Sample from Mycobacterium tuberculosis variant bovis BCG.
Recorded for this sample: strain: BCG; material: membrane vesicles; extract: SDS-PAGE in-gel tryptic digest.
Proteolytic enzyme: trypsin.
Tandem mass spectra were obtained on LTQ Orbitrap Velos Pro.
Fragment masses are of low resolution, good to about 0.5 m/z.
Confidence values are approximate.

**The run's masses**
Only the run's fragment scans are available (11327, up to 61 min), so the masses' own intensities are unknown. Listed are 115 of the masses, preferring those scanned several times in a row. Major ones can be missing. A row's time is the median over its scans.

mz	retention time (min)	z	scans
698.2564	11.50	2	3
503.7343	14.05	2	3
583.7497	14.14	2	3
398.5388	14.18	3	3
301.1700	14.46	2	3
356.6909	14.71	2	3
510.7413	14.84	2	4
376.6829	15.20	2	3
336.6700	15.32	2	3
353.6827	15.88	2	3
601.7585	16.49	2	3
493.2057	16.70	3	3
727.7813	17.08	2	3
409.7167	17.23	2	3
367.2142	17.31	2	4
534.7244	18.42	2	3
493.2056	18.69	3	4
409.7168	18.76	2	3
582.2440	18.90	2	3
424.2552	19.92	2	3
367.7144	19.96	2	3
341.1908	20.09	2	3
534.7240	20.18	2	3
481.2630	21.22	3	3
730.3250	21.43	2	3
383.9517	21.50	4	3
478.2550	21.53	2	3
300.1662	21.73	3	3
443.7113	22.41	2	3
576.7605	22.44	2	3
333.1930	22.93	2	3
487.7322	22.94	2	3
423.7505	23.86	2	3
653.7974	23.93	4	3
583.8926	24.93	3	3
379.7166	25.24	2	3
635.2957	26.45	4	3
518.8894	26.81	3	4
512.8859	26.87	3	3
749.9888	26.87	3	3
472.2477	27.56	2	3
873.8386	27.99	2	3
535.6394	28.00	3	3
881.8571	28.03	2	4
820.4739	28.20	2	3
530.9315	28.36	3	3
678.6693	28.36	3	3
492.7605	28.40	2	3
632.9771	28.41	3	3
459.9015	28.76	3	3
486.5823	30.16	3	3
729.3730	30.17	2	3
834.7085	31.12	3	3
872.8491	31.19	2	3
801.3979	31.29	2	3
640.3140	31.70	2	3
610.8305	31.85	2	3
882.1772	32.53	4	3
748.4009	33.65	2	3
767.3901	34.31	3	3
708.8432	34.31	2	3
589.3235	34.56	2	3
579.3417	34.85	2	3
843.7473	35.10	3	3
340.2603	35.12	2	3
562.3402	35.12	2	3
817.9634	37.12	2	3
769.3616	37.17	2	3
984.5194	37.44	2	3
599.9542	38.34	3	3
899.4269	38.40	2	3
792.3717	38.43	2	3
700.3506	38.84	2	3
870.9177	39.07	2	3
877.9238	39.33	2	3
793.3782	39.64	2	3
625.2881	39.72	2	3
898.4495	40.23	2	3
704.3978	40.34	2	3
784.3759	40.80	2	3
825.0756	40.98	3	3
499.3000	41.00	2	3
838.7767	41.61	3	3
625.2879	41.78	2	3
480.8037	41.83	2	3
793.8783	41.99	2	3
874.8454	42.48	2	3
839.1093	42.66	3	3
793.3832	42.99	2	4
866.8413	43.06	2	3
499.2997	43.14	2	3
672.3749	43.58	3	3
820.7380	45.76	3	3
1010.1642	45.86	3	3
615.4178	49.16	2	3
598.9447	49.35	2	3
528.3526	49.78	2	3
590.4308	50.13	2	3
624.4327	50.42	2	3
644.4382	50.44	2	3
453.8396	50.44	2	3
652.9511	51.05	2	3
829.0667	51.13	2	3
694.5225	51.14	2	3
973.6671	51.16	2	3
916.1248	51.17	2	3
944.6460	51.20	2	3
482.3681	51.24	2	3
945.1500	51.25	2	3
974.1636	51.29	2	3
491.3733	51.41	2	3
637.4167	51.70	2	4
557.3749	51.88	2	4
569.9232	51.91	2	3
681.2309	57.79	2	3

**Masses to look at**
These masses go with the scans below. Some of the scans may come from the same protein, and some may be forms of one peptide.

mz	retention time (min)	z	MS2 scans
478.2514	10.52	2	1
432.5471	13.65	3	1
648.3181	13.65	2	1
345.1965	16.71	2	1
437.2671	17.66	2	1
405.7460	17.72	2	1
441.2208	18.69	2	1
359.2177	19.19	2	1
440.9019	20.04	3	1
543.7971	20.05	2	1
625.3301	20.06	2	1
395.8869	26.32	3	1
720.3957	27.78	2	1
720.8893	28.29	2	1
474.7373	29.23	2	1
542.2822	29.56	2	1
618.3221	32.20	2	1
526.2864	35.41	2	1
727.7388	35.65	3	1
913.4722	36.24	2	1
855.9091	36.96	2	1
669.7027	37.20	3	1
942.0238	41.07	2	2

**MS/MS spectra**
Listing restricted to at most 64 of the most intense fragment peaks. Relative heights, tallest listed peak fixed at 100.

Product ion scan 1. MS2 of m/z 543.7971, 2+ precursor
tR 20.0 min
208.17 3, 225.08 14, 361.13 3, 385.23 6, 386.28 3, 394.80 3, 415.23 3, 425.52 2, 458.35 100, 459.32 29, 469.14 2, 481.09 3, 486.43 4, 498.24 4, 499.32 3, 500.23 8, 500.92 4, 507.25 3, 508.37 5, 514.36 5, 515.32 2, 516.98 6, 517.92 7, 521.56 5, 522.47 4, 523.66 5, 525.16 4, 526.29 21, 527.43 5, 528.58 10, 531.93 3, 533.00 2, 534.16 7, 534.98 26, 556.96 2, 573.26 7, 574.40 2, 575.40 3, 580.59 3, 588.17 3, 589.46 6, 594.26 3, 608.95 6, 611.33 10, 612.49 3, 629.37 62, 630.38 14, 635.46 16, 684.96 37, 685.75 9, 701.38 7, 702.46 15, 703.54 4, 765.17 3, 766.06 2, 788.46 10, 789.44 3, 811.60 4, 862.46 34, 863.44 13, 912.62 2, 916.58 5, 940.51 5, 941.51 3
Peak annotations:
y4	458.35
y5	573.26
y6	701.38
y7	788.46
y9	916.58
b6	514.36
b7	629.37
b10	912.62
b7-H2O	611.33
precursor-H2O++	534.98
y4 M+1	459.32
y5 M+1	574.40
b7-H2O M+1	612.49
b7 M+1	630.38
y7 M+1	789.44
Call: AVGASKDPSVR
Confidence: 0.99
Also possible: none

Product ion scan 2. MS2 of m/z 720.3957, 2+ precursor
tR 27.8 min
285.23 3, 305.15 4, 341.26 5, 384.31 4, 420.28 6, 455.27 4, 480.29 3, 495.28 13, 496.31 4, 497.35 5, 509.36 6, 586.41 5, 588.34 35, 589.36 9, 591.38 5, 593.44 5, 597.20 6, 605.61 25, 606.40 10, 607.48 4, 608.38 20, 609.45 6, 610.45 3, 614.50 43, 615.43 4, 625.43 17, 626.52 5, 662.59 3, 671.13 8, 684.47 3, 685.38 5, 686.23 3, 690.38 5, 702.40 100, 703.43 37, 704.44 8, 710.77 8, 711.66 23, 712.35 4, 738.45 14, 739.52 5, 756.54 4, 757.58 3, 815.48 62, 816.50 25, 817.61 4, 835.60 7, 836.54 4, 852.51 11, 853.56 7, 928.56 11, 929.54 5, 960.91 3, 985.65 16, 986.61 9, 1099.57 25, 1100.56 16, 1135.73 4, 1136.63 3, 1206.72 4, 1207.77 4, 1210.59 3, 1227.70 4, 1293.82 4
Peak annotations:
y3	305.15
y4	420.28
y6	588.34
y7	702.40
y8	815.48
y9	928.56
y10	985.65
y11	1099.57
y12	1227.70
y12++	614.50
b3	341.26
b4	455.27
b6	625.43
b7	738.45
b8	852.51
b11	1135.73
b12	1206.72
b13	1293.82
y7-H2O	684.47
y7-NH3	685.38
y12-NH3	1210.59
y12-H2O++	605.61
b5-NH3	495.28
b6-NH3	608.38
b8-NH3	835.60
precursor-H2O++	711.66
b5-NH3 M+1	496.31
y6 M+1	589.36
b6-NH3 M+1	609.45
b6 M+1	626.52
y7 M+1	703.43
b7 M+1	739.52
y8 M+1	816.50
b8-NH3 M+1	836.54
b8 M+1	853.56
y9 M+1	929.54
y10 M+1	986.61
y11 M+1	1100.56
b11 M+1	1136.63
b12 M+1	1207.77
Call: VLQNGLINPADASK
Confidence: 0.99
Also possible: none

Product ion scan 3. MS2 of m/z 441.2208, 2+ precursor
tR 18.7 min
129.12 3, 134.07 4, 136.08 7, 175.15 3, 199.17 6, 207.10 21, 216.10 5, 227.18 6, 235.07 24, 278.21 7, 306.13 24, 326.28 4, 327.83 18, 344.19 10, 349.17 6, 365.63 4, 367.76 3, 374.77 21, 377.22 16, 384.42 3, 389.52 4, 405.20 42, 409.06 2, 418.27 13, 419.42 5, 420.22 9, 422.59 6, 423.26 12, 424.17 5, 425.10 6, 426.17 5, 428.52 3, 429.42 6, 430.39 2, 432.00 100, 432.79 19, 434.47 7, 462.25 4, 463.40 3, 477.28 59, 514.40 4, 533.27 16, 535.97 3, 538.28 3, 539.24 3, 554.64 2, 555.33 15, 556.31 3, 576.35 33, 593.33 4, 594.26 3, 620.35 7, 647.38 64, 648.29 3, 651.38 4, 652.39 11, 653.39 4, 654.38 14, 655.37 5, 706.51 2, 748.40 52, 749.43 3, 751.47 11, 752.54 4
Peak annotations:
y1	134.07
y3	349.17
y4	420.22
y5	477.28
y6	576.35
y7	647.38
b2	235.07
b3	306.13
b4	405.20
b5	462.25
b6	533.27
b7	620.35
b8	748.40
b8++	374.77
a2	207.10
a3	278.21
a4	377.22
precursor-H2O++	432.00
immonium Y	136.08
y7 M+1	648.29
b8 M+1	749.43
Call: AYAVGASKD
Confidence: 0.99
Also possible: none

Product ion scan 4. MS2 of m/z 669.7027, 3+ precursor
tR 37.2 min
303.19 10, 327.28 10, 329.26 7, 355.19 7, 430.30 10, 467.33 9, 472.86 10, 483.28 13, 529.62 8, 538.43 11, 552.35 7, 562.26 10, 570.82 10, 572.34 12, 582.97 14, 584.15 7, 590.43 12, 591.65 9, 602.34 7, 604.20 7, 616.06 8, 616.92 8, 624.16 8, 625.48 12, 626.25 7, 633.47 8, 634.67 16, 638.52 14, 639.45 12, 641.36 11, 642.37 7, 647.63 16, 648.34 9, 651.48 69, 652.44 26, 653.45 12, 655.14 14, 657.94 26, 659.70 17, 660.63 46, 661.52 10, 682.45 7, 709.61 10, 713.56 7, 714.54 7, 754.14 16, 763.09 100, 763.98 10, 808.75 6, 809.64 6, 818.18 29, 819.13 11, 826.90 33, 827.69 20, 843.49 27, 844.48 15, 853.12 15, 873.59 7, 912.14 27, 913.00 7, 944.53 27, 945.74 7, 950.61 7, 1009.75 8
Peak annotations:
y2	303.19
y5	590.43
y8	843.49
y9	944.53
y9++	472.86
y10++	529.62
y14++	714.54
y15++	763.09
y16++	826.90
y18++	912.14
b4	355.19
b5	483.28
b10	950.61
b12++	582.97
b15++	709.61
b18++	853.12
y5-H2O	572.34
b13-H2O++	602.34
a6	552.35
a7	651.48
y8 M+1	844.48
Call: LAGLQPVAEALTGT(-18.01)IATDQR
Confidence: 0.15
Also possible: LAGLQPVAEALTGTIAT(-18.01)DQR, probability 0.10; LAGLQPVAEALTGTIATD(-18.01)QR, probability 0.10; LAGLQPVAEALT(-18.01)GTIATDQR, probability 0.05
The peaks do not settle the modification site.

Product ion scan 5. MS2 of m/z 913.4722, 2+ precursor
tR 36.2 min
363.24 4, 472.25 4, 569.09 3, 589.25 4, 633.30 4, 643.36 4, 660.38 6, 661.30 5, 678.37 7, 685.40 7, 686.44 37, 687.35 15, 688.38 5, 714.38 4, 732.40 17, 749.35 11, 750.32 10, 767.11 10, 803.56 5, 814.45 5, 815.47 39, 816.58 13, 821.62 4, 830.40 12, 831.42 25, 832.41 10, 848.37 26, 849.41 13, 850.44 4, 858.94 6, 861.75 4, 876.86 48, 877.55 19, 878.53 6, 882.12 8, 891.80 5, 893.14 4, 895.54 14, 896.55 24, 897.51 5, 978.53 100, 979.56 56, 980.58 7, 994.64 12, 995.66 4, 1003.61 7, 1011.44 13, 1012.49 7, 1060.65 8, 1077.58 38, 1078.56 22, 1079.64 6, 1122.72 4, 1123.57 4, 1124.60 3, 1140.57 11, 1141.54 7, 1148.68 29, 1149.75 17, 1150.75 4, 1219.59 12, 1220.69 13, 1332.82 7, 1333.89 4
Peak annotations:
y3	363.24
y6	686.44
y7	815.47
y8	978.53
y9	1077.58
y10	1148.68
y12	1332.82
b6	678.37
b7	749.35
b8	848.37
b9	1011.44
b10	1140.57
y9-NH3	1060.65
b6-H2O	660.38
b7-NH3	732.40
b8-H2O	830.40
b8-NH3	831.42
b10-NH3	1123.57
y11 or b11-H2O	1219.59
y6 M+1	687.35
y7 M+1	816.58
b8-NH3 M+1	832.41
b8 M+1	849.41
y8 M+1	979.56
b9 M+1	1012.49
y9 M+1	1078.56
b10-NH3 M+1	1124.60
b10 M+1	1141.54
y10 M+1	1149.75
y12 M+1	1333.89
Call: YNSELAAVYEPLLTSR
Confidence: 0.99
Also possible: none

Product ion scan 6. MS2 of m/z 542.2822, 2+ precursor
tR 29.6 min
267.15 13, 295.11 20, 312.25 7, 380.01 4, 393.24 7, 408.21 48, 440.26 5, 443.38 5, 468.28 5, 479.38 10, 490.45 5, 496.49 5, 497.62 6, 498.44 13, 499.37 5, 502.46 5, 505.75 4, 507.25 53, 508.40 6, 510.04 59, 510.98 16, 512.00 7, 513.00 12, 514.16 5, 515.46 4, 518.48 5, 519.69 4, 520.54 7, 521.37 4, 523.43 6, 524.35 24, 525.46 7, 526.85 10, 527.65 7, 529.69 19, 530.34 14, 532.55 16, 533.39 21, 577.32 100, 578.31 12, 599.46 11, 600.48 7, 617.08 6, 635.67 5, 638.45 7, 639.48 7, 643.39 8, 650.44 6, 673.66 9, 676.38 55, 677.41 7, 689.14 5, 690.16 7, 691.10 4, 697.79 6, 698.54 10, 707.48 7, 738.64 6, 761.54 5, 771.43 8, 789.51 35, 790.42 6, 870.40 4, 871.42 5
Peak annotations:
y3	393.24
y5	577.32
y6	676.38
y7	789.51
b2	295.11
b3	408.21
b4	507.25
y7-H2O	771.43
a2	267.15
precursor-H2O++	533.39
b4 M+1	508.40
y5 M+1	578.31
y6 M+1	677.41
Call: M(+15.99)FLVPSVM(+15.99)K
Confidence: 0.99
Also possible: none

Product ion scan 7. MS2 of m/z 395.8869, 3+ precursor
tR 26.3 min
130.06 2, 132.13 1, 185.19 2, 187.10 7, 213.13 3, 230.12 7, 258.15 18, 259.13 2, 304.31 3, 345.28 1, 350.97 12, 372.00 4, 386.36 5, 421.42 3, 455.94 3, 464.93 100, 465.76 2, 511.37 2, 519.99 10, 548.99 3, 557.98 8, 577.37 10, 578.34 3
Peak annotations:
y10++	464.93
y12++	557.98
b3	258.15
b12++	519.99
y12-H2O++	548.99
Call: ADAVLLSGPSAGK
Confidence: 0.55
Also possible: none

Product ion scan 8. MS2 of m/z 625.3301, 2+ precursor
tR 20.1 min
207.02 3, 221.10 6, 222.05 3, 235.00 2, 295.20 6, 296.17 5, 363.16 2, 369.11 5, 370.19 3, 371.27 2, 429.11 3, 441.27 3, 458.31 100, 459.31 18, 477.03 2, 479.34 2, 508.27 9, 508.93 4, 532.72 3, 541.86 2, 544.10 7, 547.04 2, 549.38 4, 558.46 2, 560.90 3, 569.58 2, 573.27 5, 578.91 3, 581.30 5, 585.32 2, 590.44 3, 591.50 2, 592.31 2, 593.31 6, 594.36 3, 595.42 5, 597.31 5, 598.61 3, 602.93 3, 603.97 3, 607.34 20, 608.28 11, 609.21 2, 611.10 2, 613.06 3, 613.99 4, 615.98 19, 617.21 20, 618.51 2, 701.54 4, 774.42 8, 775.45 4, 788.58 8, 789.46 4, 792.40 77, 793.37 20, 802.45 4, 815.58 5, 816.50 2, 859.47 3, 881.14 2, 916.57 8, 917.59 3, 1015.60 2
Against scan 1, this peptide measures about 163.07 Da heavier. The peaks in common include scan 1's y4, y5, y6, y7 and y9. Shifted by that mass: that scan's b7 to 792.40 (b8 here).
Peak annotations:
y4	458.31
y5	573.27
y6	701.54
y7	788.58
y8	859.47
y9	916.57
y10	1015.60
y10++	508.27
b2	235.00
b6	549.38
b8	792.40
y4-NH3	441.27
b8-H2O	774.42
a4	363.16
precursor-NH3++	617.21
y4 M+1	459.31
y7 M+1	789.46
b8 M+1	793.37
y9 M+1	917.59
Call: YAVGASKDPSVR
Confidence: 0.99
Also possible: none

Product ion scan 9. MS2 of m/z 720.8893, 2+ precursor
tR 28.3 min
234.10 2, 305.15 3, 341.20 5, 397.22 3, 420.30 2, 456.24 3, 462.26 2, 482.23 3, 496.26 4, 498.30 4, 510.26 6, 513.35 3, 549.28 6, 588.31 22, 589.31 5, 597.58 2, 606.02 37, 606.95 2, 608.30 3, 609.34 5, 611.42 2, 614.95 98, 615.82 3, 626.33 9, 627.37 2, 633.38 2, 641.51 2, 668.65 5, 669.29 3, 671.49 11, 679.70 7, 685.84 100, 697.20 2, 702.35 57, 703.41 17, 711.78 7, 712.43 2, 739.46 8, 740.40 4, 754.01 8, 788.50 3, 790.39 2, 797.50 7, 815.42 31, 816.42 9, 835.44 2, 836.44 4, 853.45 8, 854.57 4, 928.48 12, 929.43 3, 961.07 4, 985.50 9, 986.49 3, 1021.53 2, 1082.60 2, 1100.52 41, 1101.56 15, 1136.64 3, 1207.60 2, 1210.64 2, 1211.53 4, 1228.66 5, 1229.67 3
Compared with scan 2, this peptide measures about 0.99 Da heavier. Recurring here: that scan's y3, y4, y6, y7, y8, y9, y10 and y12++.
Peak annotations:
y2	234.10
y3	305.15
y4	420.30
y6	588.31
y7	702.35
y8	815.42
y9	928.48
y10	985.50
y11	1100.52
y12	1228.66
y12++	614.95
y13++	671.49
b3	341.20
b4	456.24
b5	513.35
b6	626.33
b7	739.46
b8	853.45
b10	1021.53
b11	1136.64
b12	1207.60
y11-H2O	1082.60
y12-H2O	1210.64
y12-NH3	1211.53
y12-H2O++	606.02
b5-NH3	496.26
b6-H2O	608.30
b6-NH3	609.34
b8-H2O	835.44
b8-NH3	836.44
y6 M+1	589.31
b6 M+1	627.37
y7 M+1	703.41
b7 M+1	740.40
y8 M+1	816.42
b8 M+1	854.57
y9 M+1	929.43
y10 M+1	986.49
y11 M+1	1101.56
y12 M+1	1229.67
Call: VLQN(+0.98)GLINPADASK
Confidence: 0.99
Also possible: none

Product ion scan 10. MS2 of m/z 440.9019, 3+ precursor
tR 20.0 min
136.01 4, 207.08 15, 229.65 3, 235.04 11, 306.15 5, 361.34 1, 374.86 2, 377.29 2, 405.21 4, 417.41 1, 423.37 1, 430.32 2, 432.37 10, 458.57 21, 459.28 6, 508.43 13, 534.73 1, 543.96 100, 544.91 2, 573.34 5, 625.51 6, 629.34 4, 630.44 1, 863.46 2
Against scan 8, the neutral mass is about 71.04 Da heavier. Recurring here: that scan's y5 and y10++. Moved by the same mass: that scan's b2 to 306.15 (b3 here), b8 to 863.46 (b9 here).
Peak annotations:
y4++	229.65
y5	573.34
y9++	458.57
y10++	508.43
y11++	543.96
y12++	625.51
b2	235.04
b3	306.15
b4	405.21
b8++	374.86
b9	863.46
b9++	432.37
a2	207.08
a4	377.29
immonium Y	136.01
Call: AYAVGASKDPSVR
Confidence: 0.99
Also possible: none

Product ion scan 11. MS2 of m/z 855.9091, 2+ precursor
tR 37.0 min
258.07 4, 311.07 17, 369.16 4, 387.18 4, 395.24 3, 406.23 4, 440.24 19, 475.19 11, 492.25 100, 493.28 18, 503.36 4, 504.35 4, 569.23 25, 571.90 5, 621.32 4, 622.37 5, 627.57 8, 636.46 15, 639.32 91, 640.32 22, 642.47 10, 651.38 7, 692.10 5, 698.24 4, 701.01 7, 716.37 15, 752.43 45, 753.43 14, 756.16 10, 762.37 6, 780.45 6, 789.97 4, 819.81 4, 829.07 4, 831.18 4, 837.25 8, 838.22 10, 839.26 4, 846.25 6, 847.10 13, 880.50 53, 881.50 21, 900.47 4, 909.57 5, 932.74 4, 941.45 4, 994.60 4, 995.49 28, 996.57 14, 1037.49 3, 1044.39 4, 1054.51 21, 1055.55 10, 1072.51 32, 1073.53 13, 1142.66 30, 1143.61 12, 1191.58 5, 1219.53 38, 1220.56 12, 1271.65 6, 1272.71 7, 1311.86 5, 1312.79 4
Peak annotations:
y3	395.24
y4	492.25
y5	639.32
y6	752.43
y7	880.50
y8	995.49
y9	1142.66
y9++	571.90
y10	1271.65
y10++	636.46
y11++	701.01
b3	311.07
b4	440.24
b5	569.23
b6	716.37
b7	831.18
b9	1072.51
b10	1219.53
y4-NH3	475.19
y5-H2O	621.32
y5-NH3	622.37
y10-H2O++	627.57
b6-H2O	698.24
b8-H2O	941.45
b9-H2O	1054.51
a10	1191.58
precursor-H2O++	847.10
y4 M+1	493.28
y5 M+1	640.32
y6 M+1	753.43
y7 M+1	881.50
y8 M+1	996.57
b9-H2O M+1	1055.55
b9 M+1	1073.53
y9 M+1	1143.61
b10 M+1	1220.56
Call: (-17.03)-QAQEEFDKLFPGYR
Confidence: 0.99
Also possible: none

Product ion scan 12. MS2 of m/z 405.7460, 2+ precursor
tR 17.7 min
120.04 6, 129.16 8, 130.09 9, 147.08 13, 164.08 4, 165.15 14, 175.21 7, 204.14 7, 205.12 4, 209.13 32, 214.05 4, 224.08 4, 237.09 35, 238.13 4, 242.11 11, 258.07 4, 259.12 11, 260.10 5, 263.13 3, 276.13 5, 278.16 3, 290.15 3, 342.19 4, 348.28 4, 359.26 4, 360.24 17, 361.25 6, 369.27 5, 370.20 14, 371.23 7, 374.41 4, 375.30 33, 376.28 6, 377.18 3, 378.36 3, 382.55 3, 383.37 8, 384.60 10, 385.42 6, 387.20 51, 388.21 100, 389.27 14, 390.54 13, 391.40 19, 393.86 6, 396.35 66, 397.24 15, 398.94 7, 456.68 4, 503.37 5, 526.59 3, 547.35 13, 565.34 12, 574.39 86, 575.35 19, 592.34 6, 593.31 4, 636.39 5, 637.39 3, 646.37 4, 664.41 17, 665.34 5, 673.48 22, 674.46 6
Peak annotations:
y1	147.08
y3	359.26
y5	503.37
y6	574.39
y7	673.48
b2	237.09
b6	565.34
b7	664.41
y1-H2O	129.16
y1-NH3	130.09
b3-H2O	290.15
b6-H2O	547.35
b7-H2O	646.37
a2	209.13
a7	636.39
precursor-H2O++	396.35
y6 M+1	575.35
b7 M+1	665.34
y7 M+1	674.46
Call: HVAGSIVK
Confidence: 0.98
Also possible: none

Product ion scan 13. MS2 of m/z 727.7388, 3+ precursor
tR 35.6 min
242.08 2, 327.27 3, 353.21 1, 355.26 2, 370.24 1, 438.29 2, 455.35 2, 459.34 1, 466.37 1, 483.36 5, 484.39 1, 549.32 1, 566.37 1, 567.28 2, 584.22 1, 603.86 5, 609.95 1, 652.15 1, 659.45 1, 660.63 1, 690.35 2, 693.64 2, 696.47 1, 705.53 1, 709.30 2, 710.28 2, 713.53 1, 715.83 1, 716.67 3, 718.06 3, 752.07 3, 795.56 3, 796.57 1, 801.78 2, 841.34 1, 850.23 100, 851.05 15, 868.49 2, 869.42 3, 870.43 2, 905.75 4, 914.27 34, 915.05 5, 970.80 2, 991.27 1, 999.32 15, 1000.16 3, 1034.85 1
Peak annotations:
y13++	716.67
y14++	752.07
y15++	801.78
y16++	850.23
y17++	914.27
y19++	999.32
y20+++	690.35
b3	242.08
b4	355.26
b5	483.36
b17-H2O++	795.56
a4	327.27
b5 M+1	484.39
Call: LAGLQPVAEALTGTIATDQRR
Confidence: 0.99
Also possible: none

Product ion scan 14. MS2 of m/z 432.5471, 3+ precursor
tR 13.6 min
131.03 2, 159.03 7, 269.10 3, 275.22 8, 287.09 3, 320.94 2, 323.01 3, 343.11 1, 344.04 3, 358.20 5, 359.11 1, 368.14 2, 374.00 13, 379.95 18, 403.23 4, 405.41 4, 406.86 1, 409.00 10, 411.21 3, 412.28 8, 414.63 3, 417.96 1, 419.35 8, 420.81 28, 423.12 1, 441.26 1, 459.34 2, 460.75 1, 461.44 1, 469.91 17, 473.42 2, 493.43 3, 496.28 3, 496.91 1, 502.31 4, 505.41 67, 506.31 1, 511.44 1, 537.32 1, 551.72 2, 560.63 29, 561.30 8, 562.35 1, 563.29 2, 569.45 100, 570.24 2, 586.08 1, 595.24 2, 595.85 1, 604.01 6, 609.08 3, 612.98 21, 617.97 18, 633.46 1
Peak annotations:
y2	275.22
y8++	419.35
y9++	469.91
y10++	505.41
y11++	569.45
y11+++	379.95
y12++	612.98
b2	159.03
b3	287.09
b4	358.20
b3-H2O	269.10
b11-H2O++	502.31
a2	131.03
y12+++ or b9-H2O++	409.00
y11-H2O++ or y11-NH3++	560.63
b4 M+1	359.11
Call: ASQATGM(+15.99)ATADKK
Confidence: 0.99
Also possible: none

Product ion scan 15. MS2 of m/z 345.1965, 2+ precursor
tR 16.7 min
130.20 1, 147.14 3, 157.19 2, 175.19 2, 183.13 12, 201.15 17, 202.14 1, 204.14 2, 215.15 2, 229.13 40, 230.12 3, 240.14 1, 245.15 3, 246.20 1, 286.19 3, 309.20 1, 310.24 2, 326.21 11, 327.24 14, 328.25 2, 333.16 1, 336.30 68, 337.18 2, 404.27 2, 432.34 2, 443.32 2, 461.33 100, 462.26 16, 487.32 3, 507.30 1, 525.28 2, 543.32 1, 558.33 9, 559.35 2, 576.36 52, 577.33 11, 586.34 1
Peak annotations:
y1	147.14
y4	404.27
y5	461.33
y6	576.36
b2	229.13
b3	286.19
y6-H2O	558.33
b4-NH3	326.21
a2	201.15
precursor-H2O++	336.30
y5 M+1	462.26
y6 M+1	577.33
Call: LDGGTVK
Confidence: 0.90
Also possible: none

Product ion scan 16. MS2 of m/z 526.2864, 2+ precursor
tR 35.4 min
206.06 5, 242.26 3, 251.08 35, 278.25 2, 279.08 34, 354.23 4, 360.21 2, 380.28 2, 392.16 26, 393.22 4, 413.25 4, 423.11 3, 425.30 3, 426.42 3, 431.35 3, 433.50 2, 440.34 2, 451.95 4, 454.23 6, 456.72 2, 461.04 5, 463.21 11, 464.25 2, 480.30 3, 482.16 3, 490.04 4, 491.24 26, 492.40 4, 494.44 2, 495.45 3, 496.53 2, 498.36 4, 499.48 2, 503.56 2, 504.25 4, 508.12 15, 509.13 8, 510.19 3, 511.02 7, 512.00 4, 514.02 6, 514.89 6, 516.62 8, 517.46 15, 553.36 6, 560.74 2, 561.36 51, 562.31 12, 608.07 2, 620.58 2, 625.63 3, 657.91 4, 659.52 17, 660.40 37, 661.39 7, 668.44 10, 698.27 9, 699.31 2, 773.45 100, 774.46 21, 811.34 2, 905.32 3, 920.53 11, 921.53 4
Peak annotations:
y2	278.25
y5	561.36
y6	660.40
y7	773.45
y8	920.53
b2	279.08
b3	392.16
b4	491.24
b7	774.46
y3-NH3	360.21
a2	251.08
a4	463.21
precursor-H2O++	517.46
b3 M+1	393.22
b4 M+1	492.40
y5 M+1	562.31
y6 M+1	661.39
y8 M+1	921.53
Call: MFLVPSVMK
Confidence: 0.99
Also possible: none

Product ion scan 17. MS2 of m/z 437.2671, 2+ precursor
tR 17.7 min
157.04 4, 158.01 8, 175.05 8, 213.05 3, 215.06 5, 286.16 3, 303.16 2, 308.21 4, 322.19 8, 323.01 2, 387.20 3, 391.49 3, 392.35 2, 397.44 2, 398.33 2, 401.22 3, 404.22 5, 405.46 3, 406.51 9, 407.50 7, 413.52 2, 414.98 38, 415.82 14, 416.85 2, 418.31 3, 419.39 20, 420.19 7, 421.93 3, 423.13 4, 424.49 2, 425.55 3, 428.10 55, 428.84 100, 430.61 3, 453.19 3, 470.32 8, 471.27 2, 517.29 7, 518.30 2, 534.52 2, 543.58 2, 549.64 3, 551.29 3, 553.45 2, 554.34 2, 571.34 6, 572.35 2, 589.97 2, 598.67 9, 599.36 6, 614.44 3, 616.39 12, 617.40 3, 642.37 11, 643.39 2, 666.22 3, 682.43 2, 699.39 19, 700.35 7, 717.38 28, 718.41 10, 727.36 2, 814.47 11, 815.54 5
Peak annotations:
y1	175.05
y3	303.16
y4	404.22
y5	517.29
y6	616.39
y7	717.38
b4	470.32
b5	571.34
b6	642.37
b7	699.39
y1-H2O	157.04
y2-NH3	215.06
y4-NH3	387.20
y6-NH3	599.36
b4-NH3	453.19
b5-NH3	554.34
b7-NH3	682.43
precursor-H2O++	428.10
b4 M+1	471.27
y5 M+1	518.30
b5 M+1	572.35
y6 M+1	617.40
b6 M+1	643.39
y7 M+1	718.41
Call: RTVITAGR
Confidence: 0.99
Also possible: none

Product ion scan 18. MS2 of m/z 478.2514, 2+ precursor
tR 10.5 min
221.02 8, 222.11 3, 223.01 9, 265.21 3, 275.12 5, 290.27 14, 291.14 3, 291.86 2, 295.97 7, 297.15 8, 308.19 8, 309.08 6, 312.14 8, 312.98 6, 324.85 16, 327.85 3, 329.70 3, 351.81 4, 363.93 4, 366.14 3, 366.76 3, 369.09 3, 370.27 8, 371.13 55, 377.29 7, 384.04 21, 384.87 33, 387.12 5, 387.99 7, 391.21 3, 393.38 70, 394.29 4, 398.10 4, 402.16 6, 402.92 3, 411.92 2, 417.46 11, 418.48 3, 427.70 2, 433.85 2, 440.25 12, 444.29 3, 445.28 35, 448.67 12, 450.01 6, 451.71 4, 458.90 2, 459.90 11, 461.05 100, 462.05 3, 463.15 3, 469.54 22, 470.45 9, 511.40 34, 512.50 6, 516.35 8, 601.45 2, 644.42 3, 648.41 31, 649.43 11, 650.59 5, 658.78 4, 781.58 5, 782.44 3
Peak annotations:
y2	312.14
y3	440.25
y4	511.40
y5	648.41
y5++	324.85
y6++	393.38
b3	308.19
b4	445.28
b5	516.35
b6	644.42
b3-H2O	290.27
precursor-H2O++	469.54
y4 M+1	512.50
y5 M+1	649.43
Call: AVHHAQHR
Confidence: 0.99
Also possible: none

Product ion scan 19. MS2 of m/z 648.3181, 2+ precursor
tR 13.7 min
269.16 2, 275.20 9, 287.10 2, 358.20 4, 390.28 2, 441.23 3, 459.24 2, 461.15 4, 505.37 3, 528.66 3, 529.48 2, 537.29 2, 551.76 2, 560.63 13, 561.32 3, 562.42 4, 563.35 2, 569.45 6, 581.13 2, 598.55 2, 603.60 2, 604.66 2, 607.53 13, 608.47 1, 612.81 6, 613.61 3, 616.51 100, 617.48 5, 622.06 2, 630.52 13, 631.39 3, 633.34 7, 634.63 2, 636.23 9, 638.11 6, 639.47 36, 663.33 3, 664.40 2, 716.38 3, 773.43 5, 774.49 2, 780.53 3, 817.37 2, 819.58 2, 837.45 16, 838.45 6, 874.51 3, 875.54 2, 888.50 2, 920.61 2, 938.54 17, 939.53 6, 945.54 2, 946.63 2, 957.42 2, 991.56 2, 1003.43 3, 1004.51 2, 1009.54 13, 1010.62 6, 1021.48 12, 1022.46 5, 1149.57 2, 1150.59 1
Same neutral mass as scan 14, in a different charge state and at about the same time. Recurring here: that scan's b4, y2, y10++, y11++ and y12++.
Peak annotations:
y2	275.20
y3	390.28
y5	562.42
y6	633.34
y7	780.53
y8	837.45
y9	938.54
y10	1009.54
y10++	505.37
y11++	569.45
y12++	612.81
b4	358.20
b5	459.24
b7	663.33
b11	1021.48
b12	1149.57
y10-H2O	991.56
b3-H2O	269.16
b5-H2O	441.23
b8-H2O	716.38
b9-H2O	817.37
b10-H2O	888.50
b11-H2O	1003.43
precursor-H2O++	639.47
y5 M+1	563.35
y8 M+1	838.45
y9 M+1	939.53
y10 M+1	1010.62
b11 M+1	1022.46
b12 M+1	1150.59
Call: ASQATGM(+15.99)ATADKK
Confidence: 0.99
Also possible: none

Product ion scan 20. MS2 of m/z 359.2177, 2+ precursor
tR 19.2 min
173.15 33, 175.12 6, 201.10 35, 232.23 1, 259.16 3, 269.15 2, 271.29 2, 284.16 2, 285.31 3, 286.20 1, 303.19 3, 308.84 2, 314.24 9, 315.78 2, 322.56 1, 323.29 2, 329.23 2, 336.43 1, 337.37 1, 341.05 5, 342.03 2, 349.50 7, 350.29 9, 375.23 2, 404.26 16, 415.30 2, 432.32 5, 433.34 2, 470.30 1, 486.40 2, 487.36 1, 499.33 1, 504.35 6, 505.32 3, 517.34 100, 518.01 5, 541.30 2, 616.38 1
Compared with scan 17, the neutral mass is about 156.10 Da lighter. Shared peaks include that scan's y1, y3, y4 and y5. Moved by the same mass: that scan's b4 to 314.24 (b3 here), b5 to 415.30 (b4 here).
Peak annotations:
y1	175.12
y3	303.19
y4	404.26
y5	517.34
y5++	259.16
b2	201.10
b3	314.24
b4	415.30
a2	173.15
precursor-H2O++	350.29
Call: TVITAGR
Confidence: 0.99
Also possible: none

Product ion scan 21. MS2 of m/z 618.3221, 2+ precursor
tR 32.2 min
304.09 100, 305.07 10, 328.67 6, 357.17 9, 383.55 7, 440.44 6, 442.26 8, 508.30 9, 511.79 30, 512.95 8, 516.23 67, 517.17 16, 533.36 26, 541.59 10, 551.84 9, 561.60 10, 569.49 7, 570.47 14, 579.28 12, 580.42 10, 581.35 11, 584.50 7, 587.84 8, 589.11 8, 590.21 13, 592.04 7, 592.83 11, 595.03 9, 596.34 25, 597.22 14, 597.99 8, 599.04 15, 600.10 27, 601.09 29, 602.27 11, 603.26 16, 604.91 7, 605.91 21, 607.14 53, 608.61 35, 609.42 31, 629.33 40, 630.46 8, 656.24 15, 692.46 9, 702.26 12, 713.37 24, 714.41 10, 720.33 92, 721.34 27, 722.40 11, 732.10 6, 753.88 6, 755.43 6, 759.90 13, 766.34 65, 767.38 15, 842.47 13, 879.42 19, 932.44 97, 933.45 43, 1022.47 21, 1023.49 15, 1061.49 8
Peak annotations:
y2	304.09
y4	516.23
y5	629.33
y6	766.34
y6++	383.55
y7	879.42
y7++	440.44
y9++	533.36
b4	357.17
b6	607.14
b7	720.33
b9	932.44
b10	1061.49
b7-H2O	702.26
a5	442.26
a6	579.28
y4 M+1	517.17
y5 M+1	630.46
b7 M+1	721.34
y6 M+1	767.38
b9 M+1	933.45
Call: GLGEIHLPDER
Confidence: 0.99
Also possible: none

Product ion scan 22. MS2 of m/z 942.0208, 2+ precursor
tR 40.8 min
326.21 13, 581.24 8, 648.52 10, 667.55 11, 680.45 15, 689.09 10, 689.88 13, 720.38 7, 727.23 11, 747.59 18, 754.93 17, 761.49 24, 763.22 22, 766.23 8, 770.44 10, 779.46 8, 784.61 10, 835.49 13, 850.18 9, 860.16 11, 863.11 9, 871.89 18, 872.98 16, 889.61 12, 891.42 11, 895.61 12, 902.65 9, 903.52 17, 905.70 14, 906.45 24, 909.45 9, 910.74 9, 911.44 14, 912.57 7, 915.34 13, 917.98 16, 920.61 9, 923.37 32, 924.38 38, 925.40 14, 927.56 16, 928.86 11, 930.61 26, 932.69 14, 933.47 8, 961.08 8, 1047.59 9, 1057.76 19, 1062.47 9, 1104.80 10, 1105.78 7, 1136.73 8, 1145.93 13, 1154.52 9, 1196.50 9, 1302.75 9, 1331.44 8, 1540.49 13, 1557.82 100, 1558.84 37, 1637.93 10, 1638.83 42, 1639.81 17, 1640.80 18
Peak annotations:
y3	326.21
y6	581.24
y8	779.46
y17	1638.83
b6	667.55
b8	835.49
b9	932.69
b13	1302.75
b16	1557.82
y8-H2O	761.49
b16 M+1	1558.84
y17 M+1	1639.81
Call: FPLPVIPAPGDPTPSAPPL
Confidence: 0.80
Also possible: none

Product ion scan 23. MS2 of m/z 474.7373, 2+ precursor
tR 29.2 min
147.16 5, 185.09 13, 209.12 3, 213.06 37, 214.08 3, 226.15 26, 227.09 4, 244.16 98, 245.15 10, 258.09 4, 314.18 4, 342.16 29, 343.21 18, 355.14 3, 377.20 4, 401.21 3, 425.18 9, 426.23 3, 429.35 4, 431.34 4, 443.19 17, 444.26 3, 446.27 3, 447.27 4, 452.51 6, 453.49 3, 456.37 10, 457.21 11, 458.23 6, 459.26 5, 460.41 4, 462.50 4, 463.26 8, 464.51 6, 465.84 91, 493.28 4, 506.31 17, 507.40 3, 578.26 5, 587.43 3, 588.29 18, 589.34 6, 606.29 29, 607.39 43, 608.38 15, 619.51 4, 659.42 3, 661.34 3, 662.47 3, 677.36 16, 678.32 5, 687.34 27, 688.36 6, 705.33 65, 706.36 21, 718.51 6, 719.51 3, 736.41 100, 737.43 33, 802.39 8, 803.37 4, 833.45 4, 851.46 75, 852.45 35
Peak annotations: no ion series assigned
Call: not identified

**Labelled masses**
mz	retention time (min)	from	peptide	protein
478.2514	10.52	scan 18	AVHHAQHR	fadE8
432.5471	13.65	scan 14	ASQATGM(+15.99)ATADKK	mmpL3
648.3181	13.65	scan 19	ASQATGM(+15.99)ATADKK	mmpL3
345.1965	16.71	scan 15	LDGGTVK	mmpL3
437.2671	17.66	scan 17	RTVITAGR	mmpL3
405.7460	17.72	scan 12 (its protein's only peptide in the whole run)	HVAGSIVK	rnpA (rests on one peptide)
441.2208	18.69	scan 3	AYAVGASKD	mmpL3
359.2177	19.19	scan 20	TVITAGR	mmpL3
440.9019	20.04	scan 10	AYAVGASKDPSVR	mmpL3
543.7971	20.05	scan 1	AVGASKDPSVR	mmpL3
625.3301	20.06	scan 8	YAVGASKDPSVR	mmpL3
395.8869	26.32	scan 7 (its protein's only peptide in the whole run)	ADAVLLSGPSAGK (uncertain)	Hydrolase, Alpha/beta family (A0A654U6U5), if the peptide is right (rests on one peptide)
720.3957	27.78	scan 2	VLQNGLINPADASK	mmpL3
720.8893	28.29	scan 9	VLQN(+0.98)GLINPADASK	mmpL3
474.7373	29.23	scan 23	not assigned	-
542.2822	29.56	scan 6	M(+15.99)FLVPSVM(+15.99)K	mmpL3
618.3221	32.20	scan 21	GLGEIHLPDER	mmpL3
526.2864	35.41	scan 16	MFLVPSVMK	mmpL3
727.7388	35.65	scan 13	LAGLQPVAEALTGTIATDQRR	mmpL3
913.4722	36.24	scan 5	YNSELAAVYEPLLTSR	fadE8
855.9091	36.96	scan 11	(-17.03)-QAQEEFDKLFPGYR	mmpL3
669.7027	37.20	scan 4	LAGLQPVAEALTGT(-18.01)IATDQR (only a guess)	mmpL3, if the peptide is right
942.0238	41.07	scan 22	FPLPVIPAPGDPTPSAPPL (uncertain)	eccD3, if the peptide is right

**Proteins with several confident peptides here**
- Scans 1, 2, 3, 6, 8, 9, 10, 11, 13, 14, 15, 16, 17, 19, 20 and 21: 13 peptides of Trehalose monomycolate exporter MmpL3 (mmpL3, P9WJV5). These scans cover residues 114-126, 156-183, 276-283, 435-448, 497-523, 716-724 and 745-755 of its 944 residues. Scan 4 may belong here too.
- Scans 5 and 18: 2 peptides of Acyl-CoA dehydrogenase (fadE8, A0A655AFW7). These scans cover residues 143-158 and 312-319 of its 542 residues.